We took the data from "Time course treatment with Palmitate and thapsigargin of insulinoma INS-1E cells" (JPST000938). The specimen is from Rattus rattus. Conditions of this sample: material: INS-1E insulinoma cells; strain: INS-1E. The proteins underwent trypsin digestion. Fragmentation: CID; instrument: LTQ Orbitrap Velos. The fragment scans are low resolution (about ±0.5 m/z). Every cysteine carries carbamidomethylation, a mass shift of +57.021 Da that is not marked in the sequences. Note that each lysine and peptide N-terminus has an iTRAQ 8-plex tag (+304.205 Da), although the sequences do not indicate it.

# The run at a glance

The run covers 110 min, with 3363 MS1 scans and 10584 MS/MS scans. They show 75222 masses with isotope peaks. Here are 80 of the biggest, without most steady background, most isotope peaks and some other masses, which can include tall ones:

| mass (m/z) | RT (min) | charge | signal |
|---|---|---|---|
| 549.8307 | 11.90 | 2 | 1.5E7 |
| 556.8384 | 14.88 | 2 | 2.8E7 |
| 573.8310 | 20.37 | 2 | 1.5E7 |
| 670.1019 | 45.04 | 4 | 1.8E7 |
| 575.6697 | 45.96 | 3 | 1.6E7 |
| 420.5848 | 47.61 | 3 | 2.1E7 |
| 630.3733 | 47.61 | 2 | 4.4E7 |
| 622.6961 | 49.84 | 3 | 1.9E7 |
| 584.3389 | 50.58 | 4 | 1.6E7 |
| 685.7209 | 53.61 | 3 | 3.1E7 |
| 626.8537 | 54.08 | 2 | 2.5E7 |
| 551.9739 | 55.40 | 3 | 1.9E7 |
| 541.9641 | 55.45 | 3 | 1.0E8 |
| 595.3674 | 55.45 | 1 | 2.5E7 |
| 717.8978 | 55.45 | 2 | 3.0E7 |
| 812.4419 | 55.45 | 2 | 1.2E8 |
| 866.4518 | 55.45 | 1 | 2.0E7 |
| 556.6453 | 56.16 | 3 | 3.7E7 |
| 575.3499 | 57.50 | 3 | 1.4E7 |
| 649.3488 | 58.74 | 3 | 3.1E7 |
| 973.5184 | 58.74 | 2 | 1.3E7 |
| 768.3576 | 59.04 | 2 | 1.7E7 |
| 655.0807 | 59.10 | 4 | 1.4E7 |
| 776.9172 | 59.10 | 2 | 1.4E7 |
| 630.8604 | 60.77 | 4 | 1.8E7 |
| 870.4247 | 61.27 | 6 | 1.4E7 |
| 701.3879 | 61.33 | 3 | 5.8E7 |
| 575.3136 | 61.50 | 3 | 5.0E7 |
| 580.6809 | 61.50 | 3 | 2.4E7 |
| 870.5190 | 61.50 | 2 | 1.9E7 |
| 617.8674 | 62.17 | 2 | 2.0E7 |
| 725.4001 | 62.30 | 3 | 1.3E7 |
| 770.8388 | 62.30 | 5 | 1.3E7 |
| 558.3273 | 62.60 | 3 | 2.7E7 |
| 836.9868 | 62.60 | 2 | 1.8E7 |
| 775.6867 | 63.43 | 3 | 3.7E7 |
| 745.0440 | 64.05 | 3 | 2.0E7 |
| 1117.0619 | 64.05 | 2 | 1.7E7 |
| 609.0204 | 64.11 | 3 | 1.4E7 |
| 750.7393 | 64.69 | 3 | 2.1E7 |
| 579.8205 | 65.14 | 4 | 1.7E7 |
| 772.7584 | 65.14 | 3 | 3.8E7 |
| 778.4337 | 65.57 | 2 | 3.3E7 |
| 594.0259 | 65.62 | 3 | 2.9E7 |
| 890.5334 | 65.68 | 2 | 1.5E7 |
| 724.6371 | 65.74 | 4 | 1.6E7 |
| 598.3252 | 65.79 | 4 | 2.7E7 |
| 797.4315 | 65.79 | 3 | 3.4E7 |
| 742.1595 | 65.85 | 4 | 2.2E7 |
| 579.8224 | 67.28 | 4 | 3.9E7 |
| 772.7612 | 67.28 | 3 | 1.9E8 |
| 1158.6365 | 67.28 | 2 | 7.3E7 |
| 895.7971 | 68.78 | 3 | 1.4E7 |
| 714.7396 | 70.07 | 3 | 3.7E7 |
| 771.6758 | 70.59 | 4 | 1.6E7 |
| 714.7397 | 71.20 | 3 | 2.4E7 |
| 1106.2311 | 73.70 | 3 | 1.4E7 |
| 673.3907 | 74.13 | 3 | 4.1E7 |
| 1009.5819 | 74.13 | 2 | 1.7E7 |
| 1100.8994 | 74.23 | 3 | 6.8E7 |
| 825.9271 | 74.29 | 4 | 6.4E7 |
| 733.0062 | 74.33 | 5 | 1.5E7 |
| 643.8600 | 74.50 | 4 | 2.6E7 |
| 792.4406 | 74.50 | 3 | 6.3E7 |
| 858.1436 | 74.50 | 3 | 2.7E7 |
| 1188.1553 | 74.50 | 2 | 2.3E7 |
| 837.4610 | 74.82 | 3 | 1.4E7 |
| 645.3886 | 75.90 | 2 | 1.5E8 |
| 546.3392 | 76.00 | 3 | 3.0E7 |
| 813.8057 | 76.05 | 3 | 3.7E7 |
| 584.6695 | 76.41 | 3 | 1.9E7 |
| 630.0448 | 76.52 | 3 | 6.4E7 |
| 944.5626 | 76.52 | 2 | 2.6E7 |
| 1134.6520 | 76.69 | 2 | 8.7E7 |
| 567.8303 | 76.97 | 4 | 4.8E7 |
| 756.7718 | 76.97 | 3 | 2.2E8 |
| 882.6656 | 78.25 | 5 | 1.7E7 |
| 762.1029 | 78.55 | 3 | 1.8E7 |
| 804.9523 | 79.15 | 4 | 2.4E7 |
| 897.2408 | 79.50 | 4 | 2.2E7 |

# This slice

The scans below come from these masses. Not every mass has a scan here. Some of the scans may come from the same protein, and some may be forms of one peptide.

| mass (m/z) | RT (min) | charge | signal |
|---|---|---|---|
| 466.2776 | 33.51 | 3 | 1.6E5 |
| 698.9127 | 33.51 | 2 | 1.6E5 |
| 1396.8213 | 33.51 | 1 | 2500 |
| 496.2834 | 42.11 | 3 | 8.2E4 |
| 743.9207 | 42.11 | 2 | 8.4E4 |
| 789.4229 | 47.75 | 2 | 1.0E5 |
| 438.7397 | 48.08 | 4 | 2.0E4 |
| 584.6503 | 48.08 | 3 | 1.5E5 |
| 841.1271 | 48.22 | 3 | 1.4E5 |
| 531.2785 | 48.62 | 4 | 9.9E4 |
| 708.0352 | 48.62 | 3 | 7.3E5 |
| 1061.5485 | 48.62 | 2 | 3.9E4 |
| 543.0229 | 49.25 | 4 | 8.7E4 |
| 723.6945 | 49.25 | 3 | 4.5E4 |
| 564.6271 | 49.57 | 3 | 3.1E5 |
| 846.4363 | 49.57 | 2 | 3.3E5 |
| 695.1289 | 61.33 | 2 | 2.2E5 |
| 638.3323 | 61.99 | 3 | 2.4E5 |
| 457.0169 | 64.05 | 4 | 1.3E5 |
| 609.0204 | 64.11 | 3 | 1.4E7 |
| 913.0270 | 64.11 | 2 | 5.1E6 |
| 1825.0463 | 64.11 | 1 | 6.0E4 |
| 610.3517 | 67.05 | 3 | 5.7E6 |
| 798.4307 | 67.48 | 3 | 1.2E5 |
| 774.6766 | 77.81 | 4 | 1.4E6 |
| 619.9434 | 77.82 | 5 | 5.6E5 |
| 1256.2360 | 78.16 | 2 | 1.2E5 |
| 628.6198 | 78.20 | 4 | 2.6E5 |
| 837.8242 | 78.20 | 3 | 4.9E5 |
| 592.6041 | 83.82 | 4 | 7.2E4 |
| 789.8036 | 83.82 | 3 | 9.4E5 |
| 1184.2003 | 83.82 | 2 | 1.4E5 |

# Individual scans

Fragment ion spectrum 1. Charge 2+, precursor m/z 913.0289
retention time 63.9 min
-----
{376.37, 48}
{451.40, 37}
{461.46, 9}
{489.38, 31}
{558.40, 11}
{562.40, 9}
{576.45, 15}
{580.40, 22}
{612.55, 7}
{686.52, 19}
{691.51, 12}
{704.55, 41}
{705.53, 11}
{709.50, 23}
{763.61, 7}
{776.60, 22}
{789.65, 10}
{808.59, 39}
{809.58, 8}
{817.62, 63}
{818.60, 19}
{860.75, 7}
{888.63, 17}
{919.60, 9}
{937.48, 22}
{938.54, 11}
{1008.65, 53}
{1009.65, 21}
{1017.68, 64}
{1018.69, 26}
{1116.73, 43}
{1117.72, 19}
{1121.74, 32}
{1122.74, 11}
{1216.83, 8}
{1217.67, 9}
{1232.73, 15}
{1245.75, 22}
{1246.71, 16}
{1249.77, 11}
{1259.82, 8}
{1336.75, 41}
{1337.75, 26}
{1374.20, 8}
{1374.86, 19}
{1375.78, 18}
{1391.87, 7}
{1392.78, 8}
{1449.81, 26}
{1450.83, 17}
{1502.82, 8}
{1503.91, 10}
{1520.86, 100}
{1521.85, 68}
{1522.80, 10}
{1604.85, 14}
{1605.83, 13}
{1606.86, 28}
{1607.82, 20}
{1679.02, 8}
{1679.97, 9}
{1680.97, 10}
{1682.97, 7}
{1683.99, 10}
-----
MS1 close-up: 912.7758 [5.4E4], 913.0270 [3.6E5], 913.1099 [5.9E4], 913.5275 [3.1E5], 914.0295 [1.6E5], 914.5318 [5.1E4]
Annotation: 451.40 is y(1); 580.40 is y(2); 709.50 is y(3); 808.59 is y(4); 937.48 is y(5); 1008.65 is y(6); 1121.74 is y(7); 1249.77 is y(8); 1336.75 is y(9); 1449.81 is y(10); 376.37 is b(1); 489.38 is b(2); 576.45 is b(3); 704.55 is b(4); 817.62 is b(5); 888.63 is b(6); 1017.68 is b(7); 1116.73 is b(8); 1245.75 is b(9); 1374.86 is b(10); 562.40 is y(2)-H2O; 691.51 is y(3)-H2O; 919.60 is y(5)-H2O; 1232.73 is y(8)-NH3; 558.40 is b(3)-H2O; 686.52 is b(4)-H2O; 461.46 is a(2); 860.75 is a(6); 705.53 is b(4) 13C; 809.58 is y(4) 13C; 818.60 is b(5) 13C; 938.54 is y(5) 13C; 1009.65 is y(6) 13C; 1018.69 is b(7) 13C; 1117.72 is b(8) 13C; 1122.74 is y(7) 13C; 1246.71 is b(9) 13C; 1337.75 is y(9) 13C; 1375.78 is b(10) 13C; 1450.83 is y(10) 13C
First choice: ALSQLAEVEEK (99%)

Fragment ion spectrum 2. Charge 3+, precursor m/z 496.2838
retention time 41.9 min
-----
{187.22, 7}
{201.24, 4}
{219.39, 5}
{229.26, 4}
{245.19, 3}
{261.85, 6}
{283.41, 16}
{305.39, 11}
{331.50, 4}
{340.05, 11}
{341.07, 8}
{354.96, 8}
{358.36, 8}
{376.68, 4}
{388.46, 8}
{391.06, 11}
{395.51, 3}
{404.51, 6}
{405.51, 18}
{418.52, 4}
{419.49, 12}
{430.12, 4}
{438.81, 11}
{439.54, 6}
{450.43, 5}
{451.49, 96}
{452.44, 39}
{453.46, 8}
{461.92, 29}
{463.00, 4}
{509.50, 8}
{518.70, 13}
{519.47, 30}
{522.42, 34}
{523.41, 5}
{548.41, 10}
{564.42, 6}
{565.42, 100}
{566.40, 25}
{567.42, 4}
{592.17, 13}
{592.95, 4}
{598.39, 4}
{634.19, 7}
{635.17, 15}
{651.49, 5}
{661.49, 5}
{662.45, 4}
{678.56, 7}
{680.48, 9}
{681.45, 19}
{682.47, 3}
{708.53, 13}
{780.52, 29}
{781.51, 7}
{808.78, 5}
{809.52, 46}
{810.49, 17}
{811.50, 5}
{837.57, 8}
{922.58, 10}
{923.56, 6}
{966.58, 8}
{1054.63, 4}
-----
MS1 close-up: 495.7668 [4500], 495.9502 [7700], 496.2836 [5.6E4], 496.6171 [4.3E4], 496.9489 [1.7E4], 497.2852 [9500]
Annotation: 451.49 is y(1); 678.56 is y(3); 340.05 is y(3)++; 404.51 is y(4)++; 680.48 is b(3); 809.52 is b(4); 405.51 is b(4)++; 661.49 is y(3)-NH3; 283.41 is y(2)++ or b(2)++; 461.92 is y(5)++ or b(5)++; 518.70 is y(6)++ or b(6)++; 548.41 is y(2)-NH3 or b(2)-NH3; 565.42 is y(2) or b(2); 922.58 is y(5) or b(5); 810.49 is b(4) 13C
First choice: M[Oxidation]IDELNK (85%); else M[Oxidation]DLENLK (15%)
The fragments do not clearly separate these candidates.

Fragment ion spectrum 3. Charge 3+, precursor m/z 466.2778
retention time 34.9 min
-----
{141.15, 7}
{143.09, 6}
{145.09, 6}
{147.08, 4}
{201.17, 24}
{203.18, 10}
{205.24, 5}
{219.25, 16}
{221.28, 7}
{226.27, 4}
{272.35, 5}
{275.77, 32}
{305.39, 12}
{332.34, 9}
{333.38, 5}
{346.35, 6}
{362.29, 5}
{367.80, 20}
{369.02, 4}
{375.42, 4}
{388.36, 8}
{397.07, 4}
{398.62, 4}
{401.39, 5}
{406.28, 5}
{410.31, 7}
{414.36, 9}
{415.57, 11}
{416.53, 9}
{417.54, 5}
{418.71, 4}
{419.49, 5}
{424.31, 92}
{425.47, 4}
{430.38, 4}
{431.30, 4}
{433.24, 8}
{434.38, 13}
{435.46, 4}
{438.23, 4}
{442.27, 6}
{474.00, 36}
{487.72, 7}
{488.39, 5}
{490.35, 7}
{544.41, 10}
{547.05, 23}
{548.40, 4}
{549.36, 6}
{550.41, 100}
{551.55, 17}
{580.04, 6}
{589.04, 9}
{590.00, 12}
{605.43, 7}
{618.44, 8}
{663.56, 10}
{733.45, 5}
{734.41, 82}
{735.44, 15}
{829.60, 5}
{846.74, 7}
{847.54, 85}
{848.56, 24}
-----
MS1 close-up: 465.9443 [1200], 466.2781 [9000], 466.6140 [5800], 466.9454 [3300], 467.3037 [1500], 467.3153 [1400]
Annotation: 550.41 is y(2); 275.77 is y(2)++; 663.56 is y(3); 332.34 is y(3)++; 419.49 is b(1); 490.35 is b(2); 605.43 is b(3); 734.41 is b(4); 367.80 is b(4)++; 847.54 is b(5); 424.31 is b(5)++; 474.00 is b(6)++; 433.24 is y(1)-H2O; 434.38 is y(1)-NH3; 415.57 is b(5)-H2O++; 435.46 is y(1)-NH3 13C; 551.55 is y(2) 13C; 735.44 is b(4) 13C; 848.56 is b(5) 13C
First choice: NADELVK (85%)

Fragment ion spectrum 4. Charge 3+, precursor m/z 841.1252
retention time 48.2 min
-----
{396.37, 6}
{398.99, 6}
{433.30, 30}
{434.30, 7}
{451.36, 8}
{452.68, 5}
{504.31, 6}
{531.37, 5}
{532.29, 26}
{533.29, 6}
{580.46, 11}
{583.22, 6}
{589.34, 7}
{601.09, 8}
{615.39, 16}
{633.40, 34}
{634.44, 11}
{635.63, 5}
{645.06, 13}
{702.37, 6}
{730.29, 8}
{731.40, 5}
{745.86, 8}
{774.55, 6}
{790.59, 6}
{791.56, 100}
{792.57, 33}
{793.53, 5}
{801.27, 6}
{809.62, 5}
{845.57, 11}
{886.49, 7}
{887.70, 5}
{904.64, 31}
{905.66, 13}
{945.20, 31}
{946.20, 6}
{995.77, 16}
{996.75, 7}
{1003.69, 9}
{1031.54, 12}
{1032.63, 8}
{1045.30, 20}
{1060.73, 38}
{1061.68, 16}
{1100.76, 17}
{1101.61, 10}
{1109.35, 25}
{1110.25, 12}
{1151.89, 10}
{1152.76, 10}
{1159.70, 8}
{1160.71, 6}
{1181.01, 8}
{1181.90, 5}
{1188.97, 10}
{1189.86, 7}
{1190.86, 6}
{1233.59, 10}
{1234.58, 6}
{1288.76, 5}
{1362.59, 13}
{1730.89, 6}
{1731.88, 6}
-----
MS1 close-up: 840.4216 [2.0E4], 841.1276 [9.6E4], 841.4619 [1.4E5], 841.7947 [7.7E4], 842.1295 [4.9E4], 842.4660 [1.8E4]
Annotation: 791.56 is y(4); 396.37 is y(4)++; 904.64 is y(5); 1003.69 is y(6); 1060.73 is y(7); 1159.70 is y(8); 580.46 is y(8)++; 1288.76 is y(9); 645.06 is y(9)++; 745.86 is y(11)++; 945.20 is y(15)++; 995.77 is y(16)++; 1045.30 is y(17)++; 433.30 is b(1); 532.29 is b(2); 633.40 is b(3); 845.57 is b(5); 1031.54 is b(7); 1233.59 is b(9); 1362.59 is b(10); 809.62 is b(13)++; 1730.89 is b(14); 589.34 is y(2)-H2O; 774.55 is y(4)-NH3; 615.39 is b(3)-H2O; 504.31 is a(2); 434.30 is b(1) 13C; 533.29 is b(2) 13C; 634.44 is b(3) 13C; 792.57 is y(4) 13C; 905.66 is y(5) 13C; 1032.63 is b(7) 13C; 1061.68 is y(7) 13C; 1160.71 is y(8) 13C; 1234.58 is b(9) 13C; 1731.88 is b(14) 13C
First choice: QVTPDGESDEVGVIPSKR (99%)

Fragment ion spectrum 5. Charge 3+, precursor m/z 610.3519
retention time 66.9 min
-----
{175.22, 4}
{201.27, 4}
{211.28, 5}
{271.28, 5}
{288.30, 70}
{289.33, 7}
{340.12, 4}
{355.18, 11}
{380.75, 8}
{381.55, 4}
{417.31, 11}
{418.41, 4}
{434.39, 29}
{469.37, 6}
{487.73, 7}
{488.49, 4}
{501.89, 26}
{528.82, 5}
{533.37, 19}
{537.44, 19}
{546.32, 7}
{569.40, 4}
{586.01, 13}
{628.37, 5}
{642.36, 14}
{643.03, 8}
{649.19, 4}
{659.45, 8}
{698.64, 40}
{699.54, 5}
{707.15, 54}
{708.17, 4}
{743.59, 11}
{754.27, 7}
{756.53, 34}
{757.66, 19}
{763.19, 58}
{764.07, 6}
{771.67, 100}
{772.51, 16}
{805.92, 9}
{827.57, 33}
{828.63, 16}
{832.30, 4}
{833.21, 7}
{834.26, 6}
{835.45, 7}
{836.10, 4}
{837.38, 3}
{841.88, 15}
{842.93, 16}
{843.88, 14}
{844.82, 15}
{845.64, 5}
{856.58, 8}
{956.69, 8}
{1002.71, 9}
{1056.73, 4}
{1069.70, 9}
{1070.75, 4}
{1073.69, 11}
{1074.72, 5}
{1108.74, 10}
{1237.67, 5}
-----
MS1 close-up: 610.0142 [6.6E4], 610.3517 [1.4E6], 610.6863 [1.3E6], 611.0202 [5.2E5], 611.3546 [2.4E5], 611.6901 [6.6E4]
Annotation: 175.22 is y(1); 288.30 is y(2); 417.31 is y(3); 546.32 is y(4); 659.45 is y(5); 756.53 is y(6); 827.57 is y(7); 956.69 is y(8); 1069.70 is y(9); 649.19 is y(11)++; 698.64 is y(12)++; 434.39 is b(1); 533.37 is b(2); 380.75 is b(4)++; 1002.71 is b(6); 501.89 is b(6)++; 1073.69 is b(7); 537.44 is b(7)++; 586.01 is b(8)++; 707.15 is b(10)++; 771.67 is b(11)++; 271.28 is y(2)-NH3; 743.59 is b(4)-NH3; 856.58 is b(5)-NH3; 1056.73 is b(7)-NH3; 642.36 is b(9)++ or y(5)-NH3; 418.41 is y(3) 13C; 757.66 is y(6) 13C; 828.63 is y(7) 13C; 1070.75 is y(9) 13C; 1074.72 is b(7) 13C
First choice: EVARLEAPLEELR (99%)

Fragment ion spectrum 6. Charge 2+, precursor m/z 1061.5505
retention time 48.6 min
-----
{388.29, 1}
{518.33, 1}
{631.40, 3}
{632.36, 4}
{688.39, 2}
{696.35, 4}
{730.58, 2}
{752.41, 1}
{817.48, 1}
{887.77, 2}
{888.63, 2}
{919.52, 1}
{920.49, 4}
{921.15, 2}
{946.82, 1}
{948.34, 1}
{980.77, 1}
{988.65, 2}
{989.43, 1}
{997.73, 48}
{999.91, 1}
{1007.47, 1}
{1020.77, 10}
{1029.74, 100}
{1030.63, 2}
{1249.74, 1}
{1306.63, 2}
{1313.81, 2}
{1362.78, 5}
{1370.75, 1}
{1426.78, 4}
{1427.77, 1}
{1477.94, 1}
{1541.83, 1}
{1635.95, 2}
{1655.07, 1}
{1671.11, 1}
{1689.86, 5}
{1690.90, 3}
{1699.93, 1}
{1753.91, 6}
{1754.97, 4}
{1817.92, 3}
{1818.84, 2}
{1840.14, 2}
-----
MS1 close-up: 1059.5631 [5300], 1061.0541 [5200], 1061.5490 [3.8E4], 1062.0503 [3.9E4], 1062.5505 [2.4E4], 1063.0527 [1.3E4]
Annotation: 1313.81 is y(8); 1426.78 is y(9); 696.35 is b(3); 1370.75 is b(6); 1699.93 is b(9); 1427.77 is y(9) 13C
First choice: M[Oxidation]EDIKESIETM[Oxidation]R (90%)

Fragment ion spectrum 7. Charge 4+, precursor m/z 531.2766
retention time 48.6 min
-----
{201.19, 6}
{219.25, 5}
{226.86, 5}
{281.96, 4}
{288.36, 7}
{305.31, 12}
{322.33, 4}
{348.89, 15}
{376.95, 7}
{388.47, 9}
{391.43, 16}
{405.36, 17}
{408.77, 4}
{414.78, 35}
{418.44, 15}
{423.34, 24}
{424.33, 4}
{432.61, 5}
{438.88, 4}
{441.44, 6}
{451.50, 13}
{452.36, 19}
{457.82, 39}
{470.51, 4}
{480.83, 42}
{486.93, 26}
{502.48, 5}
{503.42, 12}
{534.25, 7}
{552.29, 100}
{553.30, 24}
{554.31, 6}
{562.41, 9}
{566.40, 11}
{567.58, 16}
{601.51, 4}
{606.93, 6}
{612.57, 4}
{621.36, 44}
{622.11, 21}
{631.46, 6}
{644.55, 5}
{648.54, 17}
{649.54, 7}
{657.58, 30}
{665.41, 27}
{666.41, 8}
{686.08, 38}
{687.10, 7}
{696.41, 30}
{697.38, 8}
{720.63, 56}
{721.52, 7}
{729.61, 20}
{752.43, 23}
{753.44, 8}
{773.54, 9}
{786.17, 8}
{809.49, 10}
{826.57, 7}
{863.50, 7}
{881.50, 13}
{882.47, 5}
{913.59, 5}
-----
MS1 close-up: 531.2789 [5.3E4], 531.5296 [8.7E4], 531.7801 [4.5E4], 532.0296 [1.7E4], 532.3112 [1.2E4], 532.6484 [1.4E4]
Annotation: 322.33 is y(2); 423.34 is y(3); 552.29 is y(4); 665.41 is y(5); 752.43 is y(6); 376.95 is y(6)++; 881.50 is y(7); 441.44 is y(7)++; 657.58 is y(8)++; 452.36 is b(1); 696.41 is b(3); 348.89 is b(3)++; 809.49 is b(4); 621.36 is b(5)++; 686.08 is b(6)++; 729.61 is b(7)++; 786.17 is b(8)++; 305.31 is y(2)-NH3; 863.50 is y(7)-H2O; 648.54 is y(8)-H2O++; 720.63 is b(7)-H2O++; 405.36 is y(3)-H2O or b(4)++; 553.30 is y(4) 13C; 666.41 is y(5) 13C; 697.38 is b(3) 13C; 753.44 is y(6) 13C; 882.47 is y(7) 13C
First choice: M[Oxidation]EDIKESIETM[Oxidation]R (99%)

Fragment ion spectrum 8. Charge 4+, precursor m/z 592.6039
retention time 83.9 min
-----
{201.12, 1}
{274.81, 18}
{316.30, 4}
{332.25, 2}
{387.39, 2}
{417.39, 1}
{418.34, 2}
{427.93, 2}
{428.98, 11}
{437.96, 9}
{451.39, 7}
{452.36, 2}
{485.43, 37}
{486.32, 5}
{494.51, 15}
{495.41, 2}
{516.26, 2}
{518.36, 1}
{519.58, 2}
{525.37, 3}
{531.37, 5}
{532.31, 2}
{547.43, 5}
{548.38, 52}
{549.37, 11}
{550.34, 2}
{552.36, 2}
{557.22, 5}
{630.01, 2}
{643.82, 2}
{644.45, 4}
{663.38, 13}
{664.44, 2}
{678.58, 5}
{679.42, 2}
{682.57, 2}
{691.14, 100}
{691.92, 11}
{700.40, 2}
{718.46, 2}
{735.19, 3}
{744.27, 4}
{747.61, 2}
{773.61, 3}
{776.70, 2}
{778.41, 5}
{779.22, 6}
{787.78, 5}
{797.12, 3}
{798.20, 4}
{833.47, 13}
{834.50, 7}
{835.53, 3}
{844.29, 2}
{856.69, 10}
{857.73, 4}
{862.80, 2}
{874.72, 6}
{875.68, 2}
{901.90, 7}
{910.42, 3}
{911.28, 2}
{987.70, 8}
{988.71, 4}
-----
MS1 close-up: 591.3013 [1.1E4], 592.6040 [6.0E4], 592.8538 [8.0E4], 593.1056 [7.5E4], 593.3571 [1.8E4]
Annotation: 451.39 is y(1); 548.38 is y(2); 274.81 is y(2)++; 663.38 is y(3); 332.25 is y(3)++; 691.14 is y(10)++; 747.61 is y(11)++; 798.20 is y(12)++; 418.34 is b(1); 644.45 is b(3); 773.61 is b(4); 874.72 is b(5); 437.96 is b(5)++; 987.70 is b(6); 494.51 is b(6)++; 856.69 is b(5)-H2O; 452.36 is y(1) 13C; 549.37 is y(2) 13C; 664.44 is y(3) 13C; 857.73 is b(5)-H2O 13C; 875.68 is b(5) 13C; 988.71 is b(6) 13C
First choice: LLLETLPGYSLSLDPK (99%)

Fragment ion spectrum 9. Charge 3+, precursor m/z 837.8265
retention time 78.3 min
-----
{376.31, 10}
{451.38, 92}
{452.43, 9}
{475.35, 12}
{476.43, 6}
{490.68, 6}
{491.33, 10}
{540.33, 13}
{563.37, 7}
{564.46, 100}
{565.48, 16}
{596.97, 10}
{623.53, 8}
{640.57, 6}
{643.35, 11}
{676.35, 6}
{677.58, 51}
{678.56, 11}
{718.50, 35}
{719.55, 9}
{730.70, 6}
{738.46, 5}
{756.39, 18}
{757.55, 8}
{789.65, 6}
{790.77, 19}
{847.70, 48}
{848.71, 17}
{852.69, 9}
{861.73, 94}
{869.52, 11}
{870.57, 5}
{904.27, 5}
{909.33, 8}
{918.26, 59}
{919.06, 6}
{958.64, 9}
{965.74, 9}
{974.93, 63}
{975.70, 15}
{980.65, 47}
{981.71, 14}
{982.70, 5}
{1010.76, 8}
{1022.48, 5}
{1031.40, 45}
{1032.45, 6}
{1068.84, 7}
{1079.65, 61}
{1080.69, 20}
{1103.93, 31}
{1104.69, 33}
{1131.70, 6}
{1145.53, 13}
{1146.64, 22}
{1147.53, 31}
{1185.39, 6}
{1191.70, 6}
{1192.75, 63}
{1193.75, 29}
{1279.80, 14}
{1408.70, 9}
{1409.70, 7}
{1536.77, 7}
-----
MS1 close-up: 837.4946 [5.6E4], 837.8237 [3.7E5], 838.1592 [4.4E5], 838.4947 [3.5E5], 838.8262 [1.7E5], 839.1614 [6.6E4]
Annotation: 451.38 is y(1); 564.46 is y(2); 677.58 is y(3); 790.77 is y(4); 847.70 is y(5); 975.70 is y(6); 1103.93 is y(7); 475.35 is b(2); 718.50 is b(4); 980.65 is b(6); 1079.65 is b(7); 1192.75 is b(8); 596.97 is b(8)++; 1279.80 is b(9); 640.57 is b(9)++; 1408.70 is b(10); 1536.77 is b(11); 861.73 is b(13)++; 918.26 is b(14)++; 974.93 is b(15)++; 1031.40 is b(16)++; 958.64 is y(6)-NH3; 852.69 is b(13)-H2O++; 909.33 is b(14)-H2O++; 965.74 is b(15)-H2O++; 789.65 is a(5); 452.43 is y(1) 13C; 565.48 is y(2) 13C; 678.56 is y(3) 13C; 719.55 is b(4) 13C; 848.71 is y(5) 13C; 981.71 is b(6) 13C; 1080.69 is b(7) 13C; 1193.75 is b(8) 13C; 1409.70 is b(10) 13C
First choice: GIQDVYVLSEQQGLLLK (99%)

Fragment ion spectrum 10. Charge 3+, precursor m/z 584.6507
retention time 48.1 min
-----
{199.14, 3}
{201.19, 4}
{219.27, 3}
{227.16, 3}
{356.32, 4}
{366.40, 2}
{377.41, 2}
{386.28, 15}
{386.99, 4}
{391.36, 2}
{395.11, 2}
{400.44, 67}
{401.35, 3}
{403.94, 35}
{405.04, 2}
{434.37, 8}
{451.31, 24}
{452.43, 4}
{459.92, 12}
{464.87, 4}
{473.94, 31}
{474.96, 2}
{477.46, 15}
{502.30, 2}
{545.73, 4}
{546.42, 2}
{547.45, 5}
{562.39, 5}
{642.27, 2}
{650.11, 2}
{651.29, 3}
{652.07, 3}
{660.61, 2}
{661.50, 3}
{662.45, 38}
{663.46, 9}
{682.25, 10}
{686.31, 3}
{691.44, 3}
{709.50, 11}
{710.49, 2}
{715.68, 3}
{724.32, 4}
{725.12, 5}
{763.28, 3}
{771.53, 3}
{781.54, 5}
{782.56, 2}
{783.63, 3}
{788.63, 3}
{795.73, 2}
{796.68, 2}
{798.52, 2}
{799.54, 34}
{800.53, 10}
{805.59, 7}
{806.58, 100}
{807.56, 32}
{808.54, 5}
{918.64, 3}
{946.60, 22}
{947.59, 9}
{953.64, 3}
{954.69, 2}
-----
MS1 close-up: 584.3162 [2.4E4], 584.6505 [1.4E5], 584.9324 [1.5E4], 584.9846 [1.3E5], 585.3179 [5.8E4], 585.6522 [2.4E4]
Annotation: 451.31 is y(1); 709.50 is y(3); 806.58 is y(4); 403.94 is y(4)++; 953.64 is y(5); 477.46 is y(5)++; 547.45 is b(2); 662.45 is b(3); 799.54 is b(4); 400.44 is b(4)++; 946.60 is b(5); 473.94 is b(5)++; 691.44 is y(3)-H2O; 781.54 is b(4)-H2O; 452.43 is y(1) 13C; 663.46 is b(3) 13C; 710.49 is y(3) 13C; 782.56 is b(4)-H2O 13C; 800.53 is b(4) 13C; 807.56 is y(4) 13C; 947.59 is b(5) 13C; 954.69 is y(5) 13C
First choice: ELDHFPEEK (99%)

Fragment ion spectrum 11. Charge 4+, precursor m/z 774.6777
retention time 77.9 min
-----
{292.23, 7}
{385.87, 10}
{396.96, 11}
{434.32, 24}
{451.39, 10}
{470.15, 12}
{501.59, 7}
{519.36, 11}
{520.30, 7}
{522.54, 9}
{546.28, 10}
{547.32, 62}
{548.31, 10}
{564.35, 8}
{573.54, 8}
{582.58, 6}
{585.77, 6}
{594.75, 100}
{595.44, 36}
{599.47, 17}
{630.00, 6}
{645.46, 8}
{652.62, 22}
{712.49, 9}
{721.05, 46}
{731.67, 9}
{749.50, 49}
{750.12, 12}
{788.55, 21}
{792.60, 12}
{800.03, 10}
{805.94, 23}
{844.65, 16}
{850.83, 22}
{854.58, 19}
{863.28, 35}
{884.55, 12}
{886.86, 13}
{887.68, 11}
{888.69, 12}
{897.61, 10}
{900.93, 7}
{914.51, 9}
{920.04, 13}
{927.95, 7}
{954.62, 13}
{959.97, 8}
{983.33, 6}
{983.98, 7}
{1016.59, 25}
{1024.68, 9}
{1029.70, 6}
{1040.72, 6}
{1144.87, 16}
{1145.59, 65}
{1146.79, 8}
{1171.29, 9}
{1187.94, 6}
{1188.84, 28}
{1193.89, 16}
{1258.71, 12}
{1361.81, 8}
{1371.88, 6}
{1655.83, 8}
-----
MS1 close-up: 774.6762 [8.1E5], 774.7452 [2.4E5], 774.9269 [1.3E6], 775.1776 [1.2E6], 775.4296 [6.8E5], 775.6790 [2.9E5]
Annotation: 451.39 is y(1); 792.60 is y(4); 396.96 is y(4)++; 546.28 is y(7)++; 1188.84 is y(8); 594.75 is y(8)++; 652.62 is y(9)++; 721.05 is y(10)++; 749.50 is y(11)++; 805.94 is y(12)++; 863.28 is y(13)++; 1040.72 is y(16)++; 850.83 is y(21)+++; 434.32 is b(1); 547.32 is b(2); 788.55 is b(5); 1016.59 is b(7); 1145.59 is b(8); 1258.71 is b(9); 630.00 is b(9)++; 1371.88 is b(10); 800.03 is b(12)++; 1655.83 is b(13); 954.62 is b(15)++; 519.36 is a(2); 548.31 is b(2) 13C
First choice: ELPSGVEELLNLGHDPLADRGQK (99%)

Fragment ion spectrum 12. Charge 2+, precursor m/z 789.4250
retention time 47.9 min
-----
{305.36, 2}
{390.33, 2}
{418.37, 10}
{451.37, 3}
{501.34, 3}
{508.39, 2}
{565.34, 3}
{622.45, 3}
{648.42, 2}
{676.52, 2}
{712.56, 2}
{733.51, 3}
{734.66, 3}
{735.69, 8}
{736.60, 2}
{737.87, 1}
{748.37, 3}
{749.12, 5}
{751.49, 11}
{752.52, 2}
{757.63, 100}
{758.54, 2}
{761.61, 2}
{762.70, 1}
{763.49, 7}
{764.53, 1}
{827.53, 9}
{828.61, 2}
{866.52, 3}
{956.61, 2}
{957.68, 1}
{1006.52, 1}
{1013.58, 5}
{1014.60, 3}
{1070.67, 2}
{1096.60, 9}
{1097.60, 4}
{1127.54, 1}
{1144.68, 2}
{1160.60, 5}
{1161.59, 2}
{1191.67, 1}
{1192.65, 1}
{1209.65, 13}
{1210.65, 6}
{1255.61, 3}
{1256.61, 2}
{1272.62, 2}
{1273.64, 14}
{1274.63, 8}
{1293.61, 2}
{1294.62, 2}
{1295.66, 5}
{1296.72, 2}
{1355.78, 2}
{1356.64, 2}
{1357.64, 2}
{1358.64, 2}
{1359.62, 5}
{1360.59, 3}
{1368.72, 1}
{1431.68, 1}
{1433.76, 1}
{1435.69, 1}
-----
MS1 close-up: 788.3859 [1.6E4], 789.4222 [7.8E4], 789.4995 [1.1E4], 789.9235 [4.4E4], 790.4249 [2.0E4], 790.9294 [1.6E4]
Annotation: 451.37 is y(1); 508.39 is y(2); 622.45 is y(3); 751.49 is y(4); 866.52 is y(5); 1013.58 is y(6); 1160.60 is y(7); 418.37 is b(1); 565.34 is b(2); 827.53 is b(4); 956.61 is b(5); 1127.54 is b(7); 733.51 is y(4)-H2O; 752.52 is y(4) 13C; 828.61 is b(4) 13C; 957.68 is b(5) 13C; 1014.60 is y(6) 13C; 1161.59 is y(7) 13C
First choice: LM[Oxidation]FDENGK (99%)

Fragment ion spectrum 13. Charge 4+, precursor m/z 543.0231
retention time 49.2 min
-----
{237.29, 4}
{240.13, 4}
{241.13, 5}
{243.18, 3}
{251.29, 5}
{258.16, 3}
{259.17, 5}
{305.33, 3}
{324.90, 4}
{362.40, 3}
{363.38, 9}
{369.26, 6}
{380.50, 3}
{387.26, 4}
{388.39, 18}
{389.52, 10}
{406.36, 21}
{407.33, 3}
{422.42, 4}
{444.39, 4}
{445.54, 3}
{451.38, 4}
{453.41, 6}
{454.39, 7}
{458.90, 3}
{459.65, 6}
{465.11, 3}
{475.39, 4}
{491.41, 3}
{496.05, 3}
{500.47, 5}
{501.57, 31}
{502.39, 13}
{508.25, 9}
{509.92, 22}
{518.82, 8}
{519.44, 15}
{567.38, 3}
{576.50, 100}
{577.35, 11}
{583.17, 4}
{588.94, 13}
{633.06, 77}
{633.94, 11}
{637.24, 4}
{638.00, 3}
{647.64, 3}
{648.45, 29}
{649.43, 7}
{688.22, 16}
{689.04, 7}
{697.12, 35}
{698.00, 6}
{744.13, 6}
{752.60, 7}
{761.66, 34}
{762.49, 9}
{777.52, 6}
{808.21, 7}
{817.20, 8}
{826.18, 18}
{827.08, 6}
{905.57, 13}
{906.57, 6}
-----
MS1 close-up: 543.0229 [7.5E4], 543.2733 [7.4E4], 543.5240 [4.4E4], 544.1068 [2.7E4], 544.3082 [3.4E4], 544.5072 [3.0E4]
Annotation: 454.39 is y(7)++; 518.82 is y(8)++; 576.50 is y(9)++; 633.06 is y(10)++; 697.12 is y(11)++; 761.66 is y(12)++; 508.25 is y(12)+++; 826.18 is y(13)++; 588.94 is y(14)+++; 406.36 is b(1); 519.44 is b(2); 648.45 is b(3); 777.52 is b(4); 905.57 is b(5); 491.41 is a(2); 509.92 is y(8)-H2O++ or b(6)++; 407.33 is b(1) 13C; 649.43 is b(3) 13C; 906.57 is b(5) 13C
First choice: TIEEQLDEEHLESHR (99%)

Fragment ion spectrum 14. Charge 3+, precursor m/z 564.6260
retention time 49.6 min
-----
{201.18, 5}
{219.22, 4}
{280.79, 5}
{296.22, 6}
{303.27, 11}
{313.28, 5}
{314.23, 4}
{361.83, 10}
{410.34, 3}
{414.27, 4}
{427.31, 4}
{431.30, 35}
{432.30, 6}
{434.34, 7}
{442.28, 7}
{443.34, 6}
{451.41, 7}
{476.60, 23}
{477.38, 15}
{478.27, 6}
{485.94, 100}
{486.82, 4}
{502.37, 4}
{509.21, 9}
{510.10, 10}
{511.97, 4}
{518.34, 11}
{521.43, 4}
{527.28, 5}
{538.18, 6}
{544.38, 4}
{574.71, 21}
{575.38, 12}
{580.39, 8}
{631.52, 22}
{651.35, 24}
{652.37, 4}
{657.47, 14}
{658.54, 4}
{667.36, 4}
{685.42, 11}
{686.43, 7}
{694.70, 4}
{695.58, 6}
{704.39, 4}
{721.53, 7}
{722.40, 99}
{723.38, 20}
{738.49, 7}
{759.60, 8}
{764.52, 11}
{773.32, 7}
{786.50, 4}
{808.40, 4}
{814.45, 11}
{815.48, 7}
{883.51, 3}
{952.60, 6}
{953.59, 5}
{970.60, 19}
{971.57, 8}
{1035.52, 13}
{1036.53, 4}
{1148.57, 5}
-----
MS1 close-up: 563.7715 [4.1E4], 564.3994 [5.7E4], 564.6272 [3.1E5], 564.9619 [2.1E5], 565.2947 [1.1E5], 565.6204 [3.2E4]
Annotation: 303.27 is y(2); 431.30 is y(3); 544.38 is y(4); 657.47 is y(5); 786.50 is y(6); 970.60 is y(8); 485.94 is y(8)++; 521.43 is y(9)++; 434.34 is b(1); 651.35 is b(3); 722.40 is b(4); 361.83 is b(4)++; 1035.52 is b(7); 518.34 is b(7)++; 1148.57 is b(8); 574.71 is b(8)++; 631.52 is b(9)++; 695.58 is b(10)++; 759.60 is b(11)++; 414.27 is y(3)-NH3; 952.60 is y(8)-H2O; 704.39 is b(4)-H2O; 509.21 is b(7)-H2O++; 432.30 is y(3) 13C; 652.37 is b(3) 13C; 658.54 is y(5) 13C; 723.38 is b(4) 13C; 971.57 is y(8) 13C; 1036.53 is b(7) 13C
First choice: ECGAPSELLQQR (99%)

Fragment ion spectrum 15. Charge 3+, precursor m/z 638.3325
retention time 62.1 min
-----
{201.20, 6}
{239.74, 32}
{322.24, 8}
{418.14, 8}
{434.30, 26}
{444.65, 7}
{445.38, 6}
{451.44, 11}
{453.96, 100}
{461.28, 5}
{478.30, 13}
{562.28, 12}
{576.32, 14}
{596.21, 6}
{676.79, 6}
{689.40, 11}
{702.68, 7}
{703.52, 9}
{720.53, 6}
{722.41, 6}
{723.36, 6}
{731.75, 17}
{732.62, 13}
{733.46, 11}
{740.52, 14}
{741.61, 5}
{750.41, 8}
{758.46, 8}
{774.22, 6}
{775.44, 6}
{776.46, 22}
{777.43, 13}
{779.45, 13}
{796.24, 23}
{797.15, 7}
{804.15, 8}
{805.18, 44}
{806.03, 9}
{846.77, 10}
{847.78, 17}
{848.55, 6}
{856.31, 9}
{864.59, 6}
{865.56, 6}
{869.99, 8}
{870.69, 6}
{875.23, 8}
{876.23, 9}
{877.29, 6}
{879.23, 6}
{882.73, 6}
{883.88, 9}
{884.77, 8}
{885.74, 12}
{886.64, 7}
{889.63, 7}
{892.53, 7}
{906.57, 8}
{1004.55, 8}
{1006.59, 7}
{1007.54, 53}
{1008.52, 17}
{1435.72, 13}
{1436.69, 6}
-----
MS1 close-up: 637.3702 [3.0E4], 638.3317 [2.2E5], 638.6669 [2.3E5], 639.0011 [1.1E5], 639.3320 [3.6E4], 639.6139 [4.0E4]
Annotation: 322.24 is y(2); 478.30 is y(3); 239.74 is y(3)++; 906.57 is y(7); 453.96 is y(7)++; 451.44 is y(11)+++; 740.52 is y(12)++; 434.30 is b(1); 562.28 is b(2); 722.41 is b(3); 779.45 is b(4); 892.53 is b(5); 1007.54 is b(6); 1435.72 is b(10); 796.24 is b(11)++; 869.99 is b(12)++; 461.28 is y(3)-NH3; 576.32 is y(4)-NH3; 689.40 is y(5)-NH3; 775.44 is y(6)-H2O; 776.46 is y(6)-NH3; 1004.55 is y(8)-NH3; 777.43 is y(6)-NH3 13C; 1008.52 is b(6) 13C; 1436.69 is b(10) 13C
First choice: EQCGLDLSIDRFR (99%)

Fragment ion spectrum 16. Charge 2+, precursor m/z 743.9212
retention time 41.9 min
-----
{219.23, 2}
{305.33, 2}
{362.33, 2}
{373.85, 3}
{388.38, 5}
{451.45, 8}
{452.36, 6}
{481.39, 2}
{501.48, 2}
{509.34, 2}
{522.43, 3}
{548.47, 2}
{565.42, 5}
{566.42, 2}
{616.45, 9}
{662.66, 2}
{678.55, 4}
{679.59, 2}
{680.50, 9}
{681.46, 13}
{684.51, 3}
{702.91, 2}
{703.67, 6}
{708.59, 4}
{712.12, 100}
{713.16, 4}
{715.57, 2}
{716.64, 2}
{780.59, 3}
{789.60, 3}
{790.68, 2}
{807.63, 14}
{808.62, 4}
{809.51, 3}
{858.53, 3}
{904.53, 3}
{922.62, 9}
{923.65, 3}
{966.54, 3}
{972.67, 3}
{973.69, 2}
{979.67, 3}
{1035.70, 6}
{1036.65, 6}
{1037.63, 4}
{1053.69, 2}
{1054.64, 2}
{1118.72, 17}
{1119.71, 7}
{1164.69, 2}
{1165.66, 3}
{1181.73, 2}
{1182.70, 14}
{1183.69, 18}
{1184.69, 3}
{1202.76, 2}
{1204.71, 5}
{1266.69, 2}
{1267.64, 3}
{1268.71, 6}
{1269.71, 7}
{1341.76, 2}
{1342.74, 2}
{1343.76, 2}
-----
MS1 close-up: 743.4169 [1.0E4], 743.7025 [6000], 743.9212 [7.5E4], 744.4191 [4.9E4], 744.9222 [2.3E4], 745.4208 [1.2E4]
Same neutral mass as scan 2, at another charge and at about the same time. The peaks in common include that scan's b(3), b(4), y(1) and y(3).
Annotation: 451.45 is y(1); 678.55 is y(3); 807.63 is y(4); 1035.70 is y(6); 452.36 is b(1); 680.50 is b(3); 809.51 is b(4); 1036.65 is b(6); 789.60 is y(4)-H2O; 922.62 is y(5) or b(5); 679.59 is y(3) 13C; 808.62 is y(4) 13C; 1037.63 is b(6) 13C
First choice: M[Oxidation]IDELNK (99%)

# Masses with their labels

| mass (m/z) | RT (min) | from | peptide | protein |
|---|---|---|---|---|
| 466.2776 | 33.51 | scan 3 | NADELVK | Tcp1 |
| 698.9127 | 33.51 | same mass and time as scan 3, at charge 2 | NADELVK | Tcp1 |
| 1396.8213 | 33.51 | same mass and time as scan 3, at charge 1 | NADELVK | Tcp1 |
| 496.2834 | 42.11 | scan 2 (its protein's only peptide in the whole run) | M[Oxidation]IDELNK | Phactr1 (rests on one peptide) |
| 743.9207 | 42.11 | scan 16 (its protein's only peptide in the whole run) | M[Oxidation]IDELNK | Phactr1 (rests on one peptide) |
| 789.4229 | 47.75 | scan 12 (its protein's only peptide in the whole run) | LM[Oxidation]FDENGK | Mtif2 (rests on one peptide) |
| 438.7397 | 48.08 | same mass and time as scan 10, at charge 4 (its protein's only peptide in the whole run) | ELDHFPEEK | Fech (rests on one peptide) |
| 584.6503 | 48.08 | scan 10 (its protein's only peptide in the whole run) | ELDHFPEEK | Fech (rests on one peptide) |
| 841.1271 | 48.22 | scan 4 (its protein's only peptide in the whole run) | QVTPDGESDEVGVIPSKR | Dlg1 (rests on one peptide) |
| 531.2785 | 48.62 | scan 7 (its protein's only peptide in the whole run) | M[Oxidation]EDIKESIETM[Oxidation]R | Tmed1 (rests on one peptide) |
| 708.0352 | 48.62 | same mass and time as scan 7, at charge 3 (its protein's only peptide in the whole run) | M[Oxidation]EDIKESIETM[Oxidation]R | Tmed1 (rests on one peptide) |
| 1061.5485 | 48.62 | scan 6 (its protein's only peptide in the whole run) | M[Oxidation]EDIKESIETM[Oxidation]R | Tmed1 (rests on one peptide) |
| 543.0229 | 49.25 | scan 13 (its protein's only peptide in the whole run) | TIEEQLDEEHLESHR | Akap2 (rests on one peptide) |
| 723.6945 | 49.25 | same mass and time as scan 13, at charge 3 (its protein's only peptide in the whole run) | TIEEQLDEEHLESHR | Akap2 (rests on one peptide) |
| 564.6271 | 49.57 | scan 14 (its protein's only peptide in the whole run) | ECGAPSELLQQR | Abcc1 (rests on one peptide) |
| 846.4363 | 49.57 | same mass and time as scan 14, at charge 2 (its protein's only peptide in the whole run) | ECGAPSELLQQR | Abcc1 (rests on one peptide) |
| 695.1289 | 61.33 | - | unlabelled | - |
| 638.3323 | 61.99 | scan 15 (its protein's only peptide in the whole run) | EQCGLDLSIDRFR | Usp47 (rests on one peptide) |
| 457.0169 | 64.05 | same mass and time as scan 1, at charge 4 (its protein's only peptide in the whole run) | ALSQLAEVEEK | Snx1 (rests on one peptide) |
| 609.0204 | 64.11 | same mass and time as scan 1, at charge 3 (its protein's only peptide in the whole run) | ALSQLAEVEEK | Snx1 (rests on one peptide) |
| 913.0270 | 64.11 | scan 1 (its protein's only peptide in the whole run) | ALSQLAEVEEK | Snx1 (rests on one peptide) |
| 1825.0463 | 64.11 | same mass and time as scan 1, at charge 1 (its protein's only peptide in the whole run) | ALSQLAEVEEK | Snx1 (rests on one peptide) |
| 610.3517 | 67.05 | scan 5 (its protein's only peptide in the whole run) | EVARLEAPLEELR | Psmd5 (rests on one peptide) |
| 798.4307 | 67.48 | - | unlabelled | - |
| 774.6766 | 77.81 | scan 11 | ELPSGVEELLNLGHDPLADRGQK | Mvp |
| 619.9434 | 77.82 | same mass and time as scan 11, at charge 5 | ELPSGVEELLNLGHDPLADRGQK | Mvp |
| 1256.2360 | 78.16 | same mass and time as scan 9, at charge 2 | GIQDVYVLSEQQGLLLK | Mvp |
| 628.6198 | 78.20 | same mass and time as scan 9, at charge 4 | GIQDVYVLSEQQGLLLK | Mvp |
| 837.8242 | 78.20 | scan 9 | GIQDVYVLSEQQGLLLK | Mvp |
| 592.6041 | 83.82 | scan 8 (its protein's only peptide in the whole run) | LLLETLPGYSLSLDPK | Trappc9 (rests on one peptide) |
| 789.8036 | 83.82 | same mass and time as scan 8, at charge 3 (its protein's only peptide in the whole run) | LLLETLPGYSLSLDPK | Trappc9 (rests on one peptide) |
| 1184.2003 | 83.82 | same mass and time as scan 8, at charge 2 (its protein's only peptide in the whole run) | LLLETLPGYSLSLDPK | Trappc9 (rests on one peptide) |

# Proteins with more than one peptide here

- Scans 9 and 11: 2 peptides of Major vault protein (Mvp, Q62667, Rattus norvegicus). These scans cover residues 319-335 and 418-440 of its 861 residues.